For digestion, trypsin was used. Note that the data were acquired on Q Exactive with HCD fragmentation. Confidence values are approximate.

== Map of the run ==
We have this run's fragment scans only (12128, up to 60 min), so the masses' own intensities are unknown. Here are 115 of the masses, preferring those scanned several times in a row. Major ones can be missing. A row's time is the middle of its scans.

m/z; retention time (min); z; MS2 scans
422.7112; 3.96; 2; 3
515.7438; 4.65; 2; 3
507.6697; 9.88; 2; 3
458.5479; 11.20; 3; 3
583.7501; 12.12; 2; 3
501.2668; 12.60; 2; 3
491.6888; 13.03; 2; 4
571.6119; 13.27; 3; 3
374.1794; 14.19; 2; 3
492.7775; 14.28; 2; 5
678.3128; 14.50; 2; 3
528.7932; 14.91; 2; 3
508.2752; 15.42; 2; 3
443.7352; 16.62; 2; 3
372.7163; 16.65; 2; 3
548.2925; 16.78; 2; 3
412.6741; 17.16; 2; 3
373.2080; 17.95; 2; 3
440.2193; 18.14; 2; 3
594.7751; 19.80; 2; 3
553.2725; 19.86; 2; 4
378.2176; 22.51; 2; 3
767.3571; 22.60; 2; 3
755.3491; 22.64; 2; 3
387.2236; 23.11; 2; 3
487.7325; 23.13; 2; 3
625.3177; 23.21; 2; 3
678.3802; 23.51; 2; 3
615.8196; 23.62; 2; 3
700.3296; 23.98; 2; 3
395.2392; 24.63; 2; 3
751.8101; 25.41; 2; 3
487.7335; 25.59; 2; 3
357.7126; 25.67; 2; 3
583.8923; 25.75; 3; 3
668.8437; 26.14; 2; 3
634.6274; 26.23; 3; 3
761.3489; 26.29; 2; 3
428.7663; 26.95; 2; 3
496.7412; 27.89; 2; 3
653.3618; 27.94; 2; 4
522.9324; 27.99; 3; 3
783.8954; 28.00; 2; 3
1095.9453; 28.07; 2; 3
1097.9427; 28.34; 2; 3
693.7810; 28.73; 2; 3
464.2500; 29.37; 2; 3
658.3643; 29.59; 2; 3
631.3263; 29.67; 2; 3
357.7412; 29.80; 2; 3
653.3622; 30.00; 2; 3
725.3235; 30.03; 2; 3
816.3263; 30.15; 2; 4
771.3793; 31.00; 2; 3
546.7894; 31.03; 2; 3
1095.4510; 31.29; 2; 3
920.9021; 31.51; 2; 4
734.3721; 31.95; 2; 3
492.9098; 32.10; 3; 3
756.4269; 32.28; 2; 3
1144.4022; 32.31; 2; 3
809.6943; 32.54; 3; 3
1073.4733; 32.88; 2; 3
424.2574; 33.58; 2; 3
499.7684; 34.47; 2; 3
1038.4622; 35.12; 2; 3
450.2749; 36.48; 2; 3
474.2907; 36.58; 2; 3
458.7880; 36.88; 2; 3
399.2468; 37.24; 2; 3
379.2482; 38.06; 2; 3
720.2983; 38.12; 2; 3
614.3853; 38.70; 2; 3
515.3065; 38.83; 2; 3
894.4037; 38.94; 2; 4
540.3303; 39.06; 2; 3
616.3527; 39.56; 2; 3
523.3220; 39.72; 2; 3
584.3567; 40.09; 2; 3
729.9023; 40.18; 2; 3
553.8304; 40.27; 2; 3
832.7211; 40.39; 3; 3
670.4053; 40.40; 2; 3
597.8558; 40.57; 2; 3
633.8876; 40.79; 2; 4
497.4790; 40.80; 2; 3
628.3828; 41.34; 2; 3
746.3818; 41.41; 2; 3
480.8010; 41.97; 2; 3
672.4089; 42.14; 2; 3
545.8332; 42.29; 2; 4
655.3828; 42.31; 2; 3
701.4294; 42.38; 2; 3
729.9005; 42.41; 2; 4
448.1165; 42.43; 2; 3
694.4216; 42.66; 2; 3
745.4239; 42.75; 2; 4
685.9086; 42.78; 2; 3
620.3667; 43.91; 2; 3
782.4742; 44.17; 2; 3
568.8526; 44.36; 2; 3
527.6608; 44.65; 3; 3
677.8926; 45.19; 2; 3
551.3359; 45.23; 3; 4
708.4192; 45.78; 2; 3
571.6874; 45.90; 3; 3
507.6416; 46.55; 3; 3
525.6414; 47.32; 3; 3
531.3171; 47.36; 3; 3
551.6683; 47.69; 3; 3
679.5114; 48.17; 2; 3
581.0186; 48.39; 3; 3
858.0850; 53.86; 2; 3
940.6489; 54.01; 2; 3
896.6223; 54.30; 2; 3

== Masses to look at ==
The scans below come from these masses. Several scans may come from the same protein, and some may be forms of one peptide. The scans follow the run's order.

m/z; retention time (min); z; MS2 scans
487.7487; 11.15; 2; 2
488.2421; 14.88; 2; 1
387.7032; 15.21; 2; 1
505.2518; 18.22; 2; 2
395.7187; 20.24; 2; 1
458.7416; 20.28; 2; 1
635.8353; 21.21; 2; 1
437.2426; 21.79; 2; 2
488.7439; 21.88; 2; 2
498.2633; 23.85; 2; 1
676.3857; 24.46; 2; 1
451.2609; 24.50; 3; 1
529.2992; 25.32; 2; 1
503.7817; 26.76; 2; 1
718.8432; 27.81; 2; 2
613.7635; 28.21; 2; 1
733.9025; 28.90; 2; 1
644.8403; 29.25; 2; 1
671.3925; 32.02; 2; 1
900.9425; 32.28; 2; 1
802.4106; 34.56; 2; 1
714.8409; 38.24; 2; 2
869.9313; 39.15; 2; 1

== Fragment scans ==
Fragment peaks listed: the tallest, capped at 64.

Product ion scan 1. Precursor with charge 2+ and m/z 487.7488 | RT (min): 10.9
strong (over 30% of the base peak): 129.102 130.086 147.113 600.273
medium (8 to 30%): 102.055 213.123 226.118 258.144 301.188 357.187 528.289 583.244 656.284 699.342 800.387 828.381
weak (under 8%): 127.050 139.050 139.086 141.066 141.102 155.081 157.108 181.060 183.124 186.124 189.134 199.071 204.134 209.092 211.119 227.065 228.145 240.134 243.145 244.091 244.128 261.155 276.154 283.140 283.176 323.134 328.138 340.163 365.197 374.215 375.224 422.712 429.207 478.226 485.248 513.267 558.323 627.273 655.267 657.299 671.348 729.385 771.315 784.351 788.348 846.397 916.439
Top hit: RAEQDVEK, 98%
Peak assignments:
600.273 b5
129.102 y1-H2O
130.086 y1-NH3
147.113 y1
258.144 y2-H2O
102.055 imm E
800.387 a7
583.244 b5-NH3
699.342 b6
828.381 b7
357.187 b3
276.154 y2
485.248 b4
375.224 y3
228.145 b2
671.348 a6
211.119 b2-NH3
244.091 int. QD
340.163 b3-NH3

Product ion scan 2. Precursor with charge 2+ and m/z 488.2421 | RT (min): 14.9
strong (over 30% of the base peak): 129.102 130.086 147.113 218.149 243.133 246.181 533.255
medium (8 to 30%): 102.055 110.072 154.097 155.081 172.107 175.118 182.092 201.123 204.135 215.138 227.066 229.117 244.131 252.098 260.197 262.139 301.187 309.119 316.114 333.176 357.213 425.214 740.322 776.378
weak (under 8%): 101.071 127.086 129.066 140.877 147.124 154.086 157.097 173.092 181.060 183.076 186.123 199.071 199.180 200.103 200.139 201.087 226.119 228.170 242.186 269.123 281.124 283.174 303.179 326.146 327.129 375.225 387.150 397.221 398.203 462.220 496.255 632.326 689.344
Top hit: QASGVAEDAK, 99%
Peak assignments:
129.102 y1-H2O
147.113 y1
218.149 y2
130.086 y1-NH3
533.255 y5
333.176 y3
182.092 b2-H2O
172.107 a2
316.114 int. AED
740.322 b8-H2O
425.214 b5-H2O
102.055 imm E
201.123 y2-NH3
776.378 y8
244.131 int. SGV
183.076 b2-NH3
462.220 y4
101.071 a1
326.146 b4-H2O
632.326 y6
200.139 y2-H2O
327.129 b4-NH3
226.119 int. SGV-H2O
200.103 b2
689.344 y7
496.255 b6-H2O
269.123 b3-H2O
387.150 int. AEDA

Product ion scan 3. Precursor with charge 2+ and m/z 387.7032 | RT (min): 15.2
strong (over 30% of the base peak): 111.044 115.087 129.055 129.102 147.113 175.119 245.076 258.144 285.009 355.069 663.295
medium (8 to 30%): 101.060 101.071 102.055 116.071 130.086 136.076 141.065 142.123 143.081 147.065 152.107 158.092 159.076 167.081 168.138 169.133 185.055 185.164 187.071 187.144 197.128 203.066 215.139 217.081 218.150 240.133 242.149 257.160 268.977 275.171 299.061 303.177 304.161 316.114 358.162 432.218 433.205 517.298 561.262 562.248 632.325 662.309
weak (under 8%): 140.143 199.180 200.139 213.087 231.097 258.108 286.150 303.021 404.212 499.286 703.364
Top hit: AADEIQK, 98%
Peak assignments:
115.087 a2
129.102 y1-H2O
258.144 y2-NH3
147.113 y1
143.081 b2
257.160 y2-H2O
632.325 y5
130.086 y1-NH3
275.171 y2
316.114 int. ADE
101.071 imm Q
517.298 y4
358.162 int. DEI
102.055 imm E
703.364 y6
499.286 y4-H2O
258.108 b3

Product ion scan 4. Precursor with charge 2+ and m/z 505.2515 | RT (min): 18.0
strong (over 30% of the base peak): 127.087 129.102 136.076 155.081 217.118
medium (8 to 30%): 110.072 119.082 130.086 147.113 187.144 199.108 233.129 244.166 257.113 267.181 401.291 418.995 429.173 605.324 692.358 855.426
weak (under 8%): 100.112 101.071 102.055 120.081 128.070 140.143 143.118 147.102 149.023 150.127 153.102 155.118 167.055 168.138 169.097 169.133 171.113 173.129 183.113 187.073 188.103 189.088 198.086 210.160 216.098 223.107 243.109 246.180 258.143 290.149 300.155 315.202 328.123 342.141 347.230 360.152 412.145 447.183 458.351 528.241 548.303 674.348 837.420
Top hit: GPYSGSNTVK, 99%
Peak assignments:
127.087 a2
155.081 b2
136.076 imm Y
129.102 y1-H2O
692.358 y7
147.113 y1
130.086 y1-NH3
855.426 y8
605.324 y6
347.230 y3
246.180 y2
360.152 int. GSNT
674.348 y7-H2O
290.149 a3
548.303 y5
216.098 int. NT
198.086 int. NT-H2O
188.103 int. NT-CO

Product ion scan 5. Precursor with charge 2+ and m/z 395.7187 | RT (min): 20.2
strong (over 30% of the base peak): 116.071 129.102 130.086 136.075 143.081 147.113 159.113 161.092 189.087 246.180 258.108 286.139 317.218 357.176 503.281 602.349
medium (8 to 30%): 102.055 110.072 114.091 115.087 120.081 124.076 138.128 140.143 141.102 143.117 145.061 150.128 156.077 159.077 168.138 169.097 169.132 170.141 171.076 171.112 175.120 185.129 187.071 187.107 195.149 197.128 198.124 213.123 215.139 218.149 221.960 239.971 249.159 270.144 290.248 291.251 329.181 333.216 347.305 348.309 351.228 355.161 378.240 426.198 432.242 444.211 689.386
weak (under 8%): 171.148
Top hit: TSVADAVK, 99%
Peak assignments:
161.092 a2
147.113 y1
503.281 y5
258.108 int. ADA
129.102 y1-H2O
357.176 int. VADA
130.086 y1-NH3
602.349 y6
286.139 int. VAD
189.087 b2
317.218 y3
246.180 y2
689.386 y7
432.242 y4
270.144 b3-H2O
171.076 b2-H2O

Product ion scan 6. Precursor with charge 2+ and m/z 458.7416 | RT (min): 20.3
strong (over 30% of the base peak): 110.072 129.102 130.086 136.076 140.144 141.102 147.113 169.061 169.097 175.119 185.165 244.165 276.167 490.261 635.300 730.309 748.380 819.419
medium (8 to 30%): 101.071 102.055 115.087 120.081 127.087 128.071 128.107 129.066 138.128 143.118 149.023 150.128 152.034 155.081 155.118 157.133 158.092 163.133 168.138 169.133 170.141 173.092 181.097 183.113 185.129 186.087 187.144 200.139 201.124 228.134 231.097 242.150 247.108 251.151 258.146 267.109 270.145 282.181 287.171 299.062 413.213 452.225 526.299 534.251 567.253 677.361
Top hit: PALTEETR, 99%
Peak assignments:
141.102 a2
169.097 b2
175.119 y1
819.419 y7
748.380 y6
635.300 y5
276.167 y2
158.092 y1-NH3
102.055 imm E
534.251 y4
282.181 b3

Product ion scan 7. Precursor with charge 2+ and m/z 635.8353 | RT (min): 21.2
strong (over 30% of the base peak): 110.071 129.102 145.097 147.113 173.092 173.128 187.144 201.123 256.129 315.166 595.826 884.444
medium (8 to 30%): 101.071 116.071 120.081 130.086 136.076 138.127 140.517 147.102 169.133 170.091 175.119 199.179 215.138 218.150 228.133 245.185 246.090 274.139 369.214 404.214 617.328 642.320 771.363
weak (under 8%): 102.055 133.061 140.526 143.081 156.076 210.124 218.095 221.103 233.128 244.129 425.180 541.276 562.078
Top hit: TATLIETHGEAK, 99%
Peak assignments:
110.071 imm H
129.102 y1-H2O
145.097 a2
256.129 b3-H2O
147.113 y1
187.144 int. TL-CO
173.092 b2
884.444 y8
201.123 y2-NH3
215.138 int. TL
274.139 b3
218.150 y2
642.320 y6
771.363 y7
404.214 y4
130.086 y1-NH3
369.214 b4-H2O
541.276 y5
102.055 imm E
425.180 int. ETHG

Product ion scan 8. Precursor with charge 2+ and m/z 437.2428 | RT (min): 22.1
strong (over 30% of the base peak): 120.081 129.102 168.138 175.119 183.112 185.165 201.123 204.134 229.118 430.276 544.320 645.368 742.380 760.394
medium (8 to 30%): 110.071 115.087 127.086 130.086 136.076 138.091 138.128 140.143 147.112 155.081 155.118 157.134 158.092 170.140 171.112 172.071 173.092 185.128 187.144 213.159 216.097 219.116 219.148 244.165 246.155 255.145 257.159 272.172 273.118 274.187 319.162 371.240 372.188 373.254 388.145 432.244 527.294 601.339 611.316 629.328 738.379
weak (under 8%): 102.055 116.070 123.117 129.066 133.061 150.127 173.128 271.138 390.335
Top hit: IDTNGVVR, 99%
Peak assignments:
645.368 y6
760.394 y7
175.119 y1
430.276 y4
201.123 a2
229.118 b2
544.320 y5
742.380 y7-H2O
274.187 y2
257.159 y2-NH3
527.294 y5-NH3
158.092 y1-NH3
273.118 int. TNG
372.188 y7-NH3(2+)
388.145 int. DTNG
373.254 y3
271.138 int. NGV

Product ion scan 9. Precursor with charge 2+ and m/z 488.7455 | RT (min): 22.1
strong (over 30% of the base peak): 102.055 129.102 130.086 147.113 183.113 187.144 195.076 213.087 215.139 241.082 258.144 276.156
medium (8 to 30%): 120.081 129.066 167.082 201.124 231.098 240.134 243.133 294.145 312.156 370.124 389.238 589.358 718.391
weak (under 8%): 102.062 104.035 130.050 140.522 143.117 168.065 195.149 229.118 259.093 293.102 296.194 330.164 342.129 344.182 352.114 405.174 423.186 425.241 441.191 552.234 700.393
Top hit: EEEVTIEK, 99%
Peak assignments:
258.144 y2-H2O
102.055 a1
241.082 b2-H2O
276.156 y2
187.144 int. TI-CO
129.102 y1-H2O
147.113 y1
215.139 int. TI
183.113 int. VT-H2O
130.086 y1-NH3
231.098 a2
312.156 int. EVT-H2O
389.238 y3
201.124 int. VT
370.124 b3-H2O
589.358 y5
718.391 y6
243.133 int. IE
229.118 int. EV
259.093 b2
700.393 y6-H2O
330.164 int. EVT
344.182 int. TIE

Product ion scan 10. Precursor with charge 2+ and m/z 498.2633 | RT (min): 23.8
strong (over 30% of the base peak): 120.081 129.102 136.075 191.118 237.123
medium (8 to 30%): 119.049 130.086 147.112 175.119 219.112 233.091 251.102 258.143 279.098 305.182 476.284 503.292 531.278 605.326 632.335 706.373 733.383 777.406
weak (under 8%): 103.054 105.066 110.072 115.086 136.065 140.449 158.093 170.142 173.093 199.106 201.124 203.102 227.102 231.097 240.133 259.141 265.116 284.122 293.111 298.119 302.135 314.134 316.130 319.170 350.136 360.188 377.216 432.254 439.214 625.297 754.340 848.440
Top hit: FAATEVTTR, 99%
Peak assignments:
120.081 imm F
191.118 a2
777.406 y7
219.112 b2
706.373 y6
476.284 y4
175.119 y1
605.326 y5
848.440 y8
377.216 y3
302.135 int. ATE
360.188 y3-NH3
158.093 y1-NH3
259.141 y2-NH3
284.122 int. ATE-H2O

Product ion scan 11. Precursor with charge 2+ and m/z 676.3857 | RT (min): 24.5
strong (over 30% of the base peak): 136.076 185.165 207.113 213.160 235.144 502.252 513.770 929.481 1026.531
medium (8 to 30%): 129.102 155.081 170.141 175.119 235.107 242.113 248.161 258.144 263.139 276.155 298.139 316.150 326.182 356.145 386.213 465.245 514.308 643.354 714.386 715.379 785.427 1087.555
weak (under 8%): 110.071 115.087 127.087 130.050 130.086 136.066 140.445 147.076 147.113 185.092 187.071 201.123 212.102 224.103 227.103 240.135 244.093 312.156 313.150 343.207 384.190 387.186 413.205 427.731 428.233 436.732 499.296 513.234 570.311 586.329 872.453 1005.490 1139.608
Top hit: IVLPGSAAEKPNR, 99%
Peak assignments:
185.165 a2
1026.531 y10
213.160 b2
513.770 y10(2+)
929.481 y9
714.386 y6
386.213 y3
785.427 y7
465.245 y9(2+)
175.119 y1
242.113 int. PGS
155.081 int. PG
514.308 y4
643.354 y5
258.144 int. EK
872.453 y8
436.732 y8(2+)
513.234 int. PGSAAE
313.150 int. PGSA
570.311 y11(2+)
384.190 int. PGSAA
127.087 int. PG-CO
224.103 int. PGS-H2O
212.102 int. PN
240.135 int. EK-H2O
427.731 y8-H2O(2+)
1139.608 y11

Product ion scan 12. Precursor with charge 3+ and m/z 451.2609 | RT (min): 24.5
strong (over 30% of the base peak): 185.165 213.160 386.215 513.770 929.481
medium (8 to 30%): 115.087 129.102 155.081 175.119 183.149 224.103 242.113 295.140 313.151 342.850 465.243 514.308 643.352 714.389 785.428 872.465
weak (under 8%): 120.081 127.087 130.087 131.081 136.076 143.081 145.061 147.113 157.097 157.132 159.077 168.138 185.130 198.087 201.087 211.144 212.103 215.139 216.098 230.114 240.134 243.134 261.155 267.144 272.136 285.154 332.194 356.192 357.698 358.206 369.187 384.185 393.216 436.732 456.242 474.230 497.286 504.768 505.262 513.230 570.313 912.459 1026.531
The same neutral mass as scan 11, in a different charge state and at about the same time. The peaks in common include that scan's y7, y8, y8(2+), y9, y9(2+), y10, y10(2+) and y11(2+).
Top hit: IVLPGSAAEKPNR, 99%
Peak assignments:
185.165 a2
213.160 b2
513.770 y10(2+)
386.215 y3
929.481 y9
714.389 y6
514.308 y4
155.081 int. PG
242.113 int. PGS
465.243 y9(2+)
175.119 y1
643.352 y5
785.428 y7
872.465 y8
224.103 int. PGS-H2O
313.151 int. PGSA
115.087 int. AA-CO
342.850 y10(3+)
183.149 int. LP-CO
369.187 y3-NH3
436.732 y8(2+)
127.087 int. PG-CO
1026.531 y10
143.081 int. AA
912.459 y9-NH3
357.698 y6(2+)
505.262 y10-NH3(2+)
201.087 int. AE
198.087 int. GSA-H2O
159.077 int. SA
570.313 y11(2+)
513.230 int. PGSAAE
384.185 int. PGSAA
216.098 int. GSA
131.081 int. SA-CO
212.103 int. PN
393.216 y7(2+)
272.136 y2-NH3
504.768 y10-H2O(2+)
211.144 int. LP
230.114 int. SAA
456.242 y9-H2O(2+)
145.061 int. GS
497.286 y4-NH3

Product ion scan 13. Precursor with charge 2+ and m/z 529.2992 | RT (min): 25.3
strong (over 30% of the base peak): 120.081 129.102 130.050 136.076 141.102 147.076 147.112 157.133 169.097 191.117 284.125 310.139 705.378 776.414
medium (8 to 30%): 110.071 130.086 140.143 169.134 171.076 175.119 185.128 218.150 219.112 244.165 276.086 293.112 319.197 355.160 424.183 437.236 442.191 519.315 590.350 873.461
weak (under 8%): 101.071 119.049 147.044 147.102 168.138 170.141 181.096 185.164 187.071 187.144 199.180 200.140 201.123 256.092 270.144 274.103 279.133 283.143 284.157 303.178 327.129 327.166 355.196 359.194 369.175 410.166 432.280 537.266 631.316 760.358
Top hit: ALPADASITAK, 99%
Peak assignments:
157.133 a2
776.414 y8
705.378 y7
129.102 y1-H2O
284.125 int. PAD
147.112 y1
319.197 y3
437.236 y9(2+)
130.086 y1-NH3
218.150 y2
185.128 b2
873.461 y9
590.350 y6
355.160 int. PADA
442.191 int. PADAS
519.315 y5
274.103 int. DAS
256.092 int. DAS-H2O
200.140 y2-H2O
201.123 y2-NH3
432.280 y4

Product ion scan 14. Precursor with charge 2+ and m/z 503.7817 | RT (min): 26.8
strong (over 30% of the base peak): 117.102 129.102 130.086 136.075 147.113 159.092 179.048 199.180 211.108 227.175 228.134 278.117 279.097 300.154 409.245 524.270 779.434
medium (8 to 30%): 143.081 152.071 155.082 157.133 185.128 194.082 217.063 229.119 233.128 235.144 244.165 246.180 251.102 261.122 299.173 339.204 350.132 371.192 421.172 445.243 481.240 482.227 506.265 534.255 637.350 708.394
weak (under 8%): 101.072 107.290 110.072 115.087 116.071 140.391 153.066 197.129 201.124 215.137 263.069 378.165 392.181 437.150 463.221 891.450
Top hit: VQAAIDYVK, 99%
Peak assignments:
147.113 y1
129.102 y1-H2O
136.075 imm Y
211.108 b2-NH3
228.134 b2
130.086 y1-NH3
300.154 int. AID
409.245 y3
524.270 y4
779.434 y7
246.180 y2
371.192 int. AAID
708.394 y6
445.243 y8-H2O(2+)
637.350 y5
506.265 y4-H2O
299.173 b3
463.221 int. AIDY
378.165 int. DYV
392.181 int. IDY
101.072 imm Q

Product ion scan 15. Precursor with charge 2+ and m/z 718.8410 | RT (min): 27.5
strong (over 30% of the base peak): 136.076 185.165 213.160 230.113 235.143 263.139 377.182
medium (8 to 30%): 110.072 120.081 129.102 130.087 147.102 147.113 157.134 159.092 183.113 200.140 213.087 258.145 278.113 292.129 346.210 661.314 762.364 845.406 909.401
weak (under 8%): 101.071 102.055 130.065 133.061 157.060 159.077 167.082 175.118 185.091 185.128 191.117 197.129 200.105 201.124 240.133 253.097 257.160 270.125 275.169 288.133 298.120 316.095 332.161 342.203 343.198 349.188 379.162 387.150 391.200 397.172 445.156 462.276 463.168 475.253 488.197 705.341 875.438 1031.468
Top hit: LVEWM(+15.99)TGEEAQK, 99%
Peak assignments:
185.165 a2
213.160 b2
762.364 y7
129.102 y1-H2O
147.113 y1
130.087 y1-NH3
159.092 imm W
661.314 y6
258.145 y2-NH3
346.210 y3
845.406 y8-CH4SO
909.401 y8
342.203 b3
475.253 y4
445.156 int. EWM(+15.99)-H2O
257.160 y2-H2O
101.071 imm Q
102.055 imm E
275.169 y2
387.150 int. GEEA
463.168 int. EWM(+15.99)

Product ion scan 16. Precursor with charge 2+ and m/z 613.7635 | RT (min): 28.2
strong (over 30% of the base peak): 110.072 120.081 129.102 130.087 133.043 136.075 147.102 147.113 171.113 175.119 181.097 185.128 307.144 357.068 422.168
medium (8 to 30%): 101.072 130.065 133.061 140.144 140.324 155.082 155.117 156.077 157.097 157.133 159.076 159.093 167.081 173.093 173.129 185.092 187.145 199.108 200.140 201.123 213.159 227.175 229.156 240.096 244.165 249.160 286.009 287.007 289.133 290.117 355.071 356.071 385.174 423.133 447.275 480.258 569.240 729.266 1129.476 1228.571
Top hit: PTADLC(+57.02)FDC(+57.02)K, 99%
Peak assignments:
171.113 a2
307.144 y2
129.102 y1-H2O
120.081 imm F
147.113 y1
130.087 y1-NH3
133.043 imm C(cam)
181.097 b2-H2O
422.168 y3
199.108 b2
423.133 int. C(+57.02)FD
1129.476 y9
385.174 b4
729.266 y5
290.117 y2-NH3
569.240 y4
289.133 y2-H2O

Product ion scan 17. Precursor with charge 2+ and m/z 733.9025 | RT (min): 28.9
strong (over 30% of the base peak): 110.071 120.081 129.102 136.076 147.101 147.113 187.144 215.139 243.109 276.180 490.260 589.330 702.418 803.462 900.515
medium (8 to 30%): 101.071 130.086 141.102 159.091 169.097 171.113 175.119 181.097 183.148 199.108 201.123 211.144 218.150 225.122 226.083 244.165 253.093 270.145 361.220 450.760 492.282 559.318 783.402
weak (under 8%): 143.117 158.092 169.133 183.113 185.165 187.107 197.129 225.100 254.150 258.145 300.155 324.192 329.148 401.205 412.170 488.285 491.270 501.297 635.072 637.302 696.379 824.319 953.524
Top hit: TLADLGLSHAGNVAK, 99%
Peak assignments:
187.144 a2
215.139 b2
243.109 int. AGN
110.071 imm H
490.260 b10(2+)
129.102 y1-H2O
147.113 y1
130.086 y1-NH3
201.123 y2-NH3
559.318 y6
783.402 y8
218.150 y2
696.379 y7
953.524 y10
488.285 y5
300.155 int. LAD
197.129 b2-H2O
401.205 b4
258.145 int. GLS

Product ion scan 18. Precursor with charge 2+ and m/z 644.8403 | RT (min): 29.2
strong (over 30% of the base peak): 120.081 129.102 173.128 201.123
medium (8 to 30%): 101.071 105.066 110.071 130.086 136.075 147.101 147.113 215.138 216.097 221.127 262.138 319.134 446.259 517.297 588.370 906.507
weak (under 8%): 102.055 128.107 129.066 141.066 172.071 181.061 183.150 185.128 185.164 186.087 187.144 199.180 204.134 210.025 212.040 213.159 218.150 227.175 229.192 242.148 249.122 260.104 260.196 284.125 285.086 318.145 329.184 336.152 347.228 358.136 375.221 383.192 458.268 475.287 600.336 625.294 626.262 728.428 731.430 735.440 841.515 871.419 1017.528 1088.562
Top hit: SIAGGGDTLAAIDK, 99%
Peak assignments:
173.128 a2
129.102 y1-H2O
201.123 b2
147.113 y1
130.086 y1-NH3
262.138 y2
446.259 y4
517.297 y5
172.071 int. GGG
1088.562 y12
329.184 b4
1017.528 y11
242.148 int. IAG
731.430 y7
375.221 y3
186.087 int. AGG

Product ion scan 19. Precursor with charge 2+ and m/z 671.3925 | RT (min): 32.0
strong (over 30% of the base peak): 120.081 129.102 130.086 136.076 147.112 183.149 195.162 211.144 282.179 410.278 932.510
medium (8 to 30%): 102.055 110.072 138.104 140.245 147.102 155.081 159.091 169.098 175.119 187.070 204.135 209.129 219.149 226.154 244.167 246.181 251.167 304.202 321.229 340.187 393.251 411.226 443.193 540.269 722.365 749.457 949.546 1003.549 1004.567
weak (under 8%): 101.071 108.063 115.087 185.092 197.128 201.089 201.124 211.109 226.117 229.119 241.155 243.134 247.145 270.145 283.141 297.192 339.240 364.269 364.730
Top hit: KPLAPLEAEFVK, 99%
Peak assignments:
120.081 imm F
129.102 y1-H2O
147.112 y1
932.510 y8
130.086 y1-NH3
282.179 int. PLA
410.278 b4
102.055 imm E
411.226 int. APLE
321.229 b3-H2O
340.187 int. PLE
540.269 int. PLEAE
1003.549 y9
226.154 b2
246.181 y2
393.251 y3
949.546 b9
749.457 b7
209.129 b2-NH3
722.365 y6
339.240 b3

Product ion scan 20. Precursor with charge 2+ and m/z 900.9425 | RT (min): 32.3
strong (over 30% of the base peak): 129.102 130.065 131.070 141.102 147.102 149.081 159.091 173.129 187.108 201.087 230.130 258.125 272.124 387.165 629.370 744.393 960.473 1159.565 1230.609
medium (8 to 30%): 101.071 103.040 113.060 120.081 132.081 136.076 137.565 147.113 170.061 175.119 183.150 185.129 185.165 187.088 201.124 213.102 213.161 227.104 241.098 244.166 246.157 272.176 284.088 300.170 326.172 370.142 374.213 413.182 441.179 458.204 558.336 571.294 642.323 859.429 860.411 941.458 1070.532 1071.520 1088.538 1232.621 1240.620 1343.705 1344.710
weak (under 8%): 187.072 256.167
Top hit: WAEALAAQTDDAALQAR, 90%
Peak assignments:
159.091 imm W
629.370 y6
258.125 b2
1159.565 y11
272.124 int. AEA
1230.609 y12
201.087 int. AE
387.165 b3
744.393 y7
960.473 y9
230.130 a2
859.429 y8
458.204 b4
1088.538 y10
175.119 y1
374.213 y3
1071.520 y10-NH3
558.336 y5
185.129 int. AL
101.071 imm Q
642.323 b6
1344.710 y13 13C
1070.532 y10-H2O
246.157 y2
571.294 b5
1343.705 y13
187.072 int. DA
256.167 int. ALA

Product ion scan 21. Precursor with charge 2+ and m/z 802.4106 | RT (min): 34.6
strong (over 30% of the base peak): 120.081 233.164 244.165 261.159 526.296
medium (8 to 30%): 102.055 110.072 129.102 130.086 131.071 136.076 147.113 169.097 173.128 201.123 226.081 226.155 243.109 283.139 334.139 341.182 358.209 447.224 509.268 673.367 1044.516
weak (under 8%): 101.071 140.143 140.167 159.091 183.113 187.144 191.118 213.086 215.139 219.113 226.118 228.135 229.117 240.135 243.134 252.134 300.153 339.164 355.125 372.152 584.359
Top hit: LFADINQEFPANPK, 99%
Peak assignments:
120.081 imm F
233.164 a2
526.296 y5
261.159 b2
244.165 y2
129.102 y1-H2O
283.139 int. PAN
201.123 int. DI-CO
147.113 y1
673.367 y6
358.209 y3
509.268 y5-NH3
334.139 int. FAD
226.155 y2-H2O
447.224 b4
130.086 y1-NH3
169.097 int. PA
341.182 y3-NH3
102.055 imm E
243.109 int. NQ
1044.516 y9
228.135 int. IN
229.117 int. DI
372.152 int. NQE
300.153 int. ADI
191.118 int. FA-CO
219.113 int. FA
101.071 imm Q

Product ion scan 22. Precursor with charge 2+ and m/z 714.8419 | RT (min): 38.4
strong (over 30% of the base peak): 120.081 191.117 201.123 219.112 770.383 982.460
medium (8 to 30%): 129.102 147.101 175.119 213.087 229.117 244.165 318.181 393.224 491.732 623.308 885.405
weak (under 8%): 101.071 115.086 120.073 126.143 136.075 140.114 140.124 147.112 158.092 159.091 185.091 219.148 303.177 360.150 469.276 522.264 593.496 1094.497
Top hit: AFVEPDFTEFAR, 99%
Peak assignments:
120.081 imm F
219.112 b2
191.117 a2
982.460 y8
770.383 y6
201.123 int. VE-CO
175.119 y1
229.117 int. VE
213.087 int. PD
885.405 y7
393.224 y3
623.308 y5
318.181 b3
491.732 y8(2+)
522.264 y4
185.091 int. PD-CO
158.092 y1-NH3

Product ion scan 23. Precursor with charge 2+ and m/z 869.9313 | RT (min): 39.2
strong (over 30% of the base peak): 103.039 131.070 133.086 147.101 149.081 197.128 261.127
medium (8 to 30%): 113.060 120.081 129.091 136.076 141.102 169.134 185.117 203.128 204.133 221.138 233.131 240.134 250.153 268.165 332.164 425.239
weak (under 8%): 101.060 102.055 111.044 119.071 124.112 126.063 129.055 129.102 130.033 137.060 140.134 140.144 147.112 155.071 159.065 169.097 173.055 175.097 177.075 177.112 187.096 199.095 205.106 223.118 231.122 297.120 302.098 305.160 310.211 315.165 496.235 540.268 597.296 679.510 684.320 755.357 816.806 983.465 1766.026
Top hit: M(+15.99)IAPVLDDIASTYEGK, 99%
Peak assignments:
261.127 b2
197.128 b2-CH4SO
233.131 a2
332.164 b3
268.165 b3-CH4SO
136.076 imm Y
204.133 y2
129.102 y1-H2O
147.112 y1
755.357 y7
684.320 y6
315.165 y3-H2O
496.235 y4
983.465 y9
597.296 y5
102.055 imm E

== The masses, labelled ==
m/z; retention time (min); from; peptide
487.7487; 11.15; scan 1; RAEQDVEK
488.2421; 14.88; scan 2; QASGVAEDAK
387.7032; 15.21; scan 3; AADEIQK
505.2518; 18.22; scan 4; GPYSGSNTVK
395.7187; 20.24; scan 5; TSVADAVK
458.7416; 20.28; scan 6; PALTEETR
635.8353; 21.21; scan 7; TATLIETHGEAK
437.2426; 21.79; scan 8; IDTNGVVR
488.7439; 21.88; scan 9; EEEVTIEK
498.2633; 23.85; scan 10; FAATEVTTR
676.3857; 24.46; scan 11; IVLPGSAAEKPNR
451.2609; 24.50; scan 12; IVLPGSAAEKPNR
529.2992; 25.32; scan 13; ALPADASITAK
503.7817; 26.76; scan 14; VQAAIDYVK
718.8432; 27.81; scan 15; LVEWM(+15.99)TGEEAQK
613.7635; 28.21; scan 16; PTADLC(+57.02)FDC(+57.02)K
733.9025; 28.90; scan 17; TLADLGLSHAGNVAK
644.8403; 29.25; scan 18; SIAGGGDTLAAIDK
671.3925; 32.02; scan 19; KPLAPLEAEFVK
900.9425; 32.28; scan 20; WAEALAAQTDDAALQAR
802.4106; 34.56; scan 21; LFADINQEFPANPK
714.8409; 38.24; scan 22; AFVEPDFTEFAR
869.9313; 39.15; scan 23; M(+15.99)IAPVLDDIASTYEGK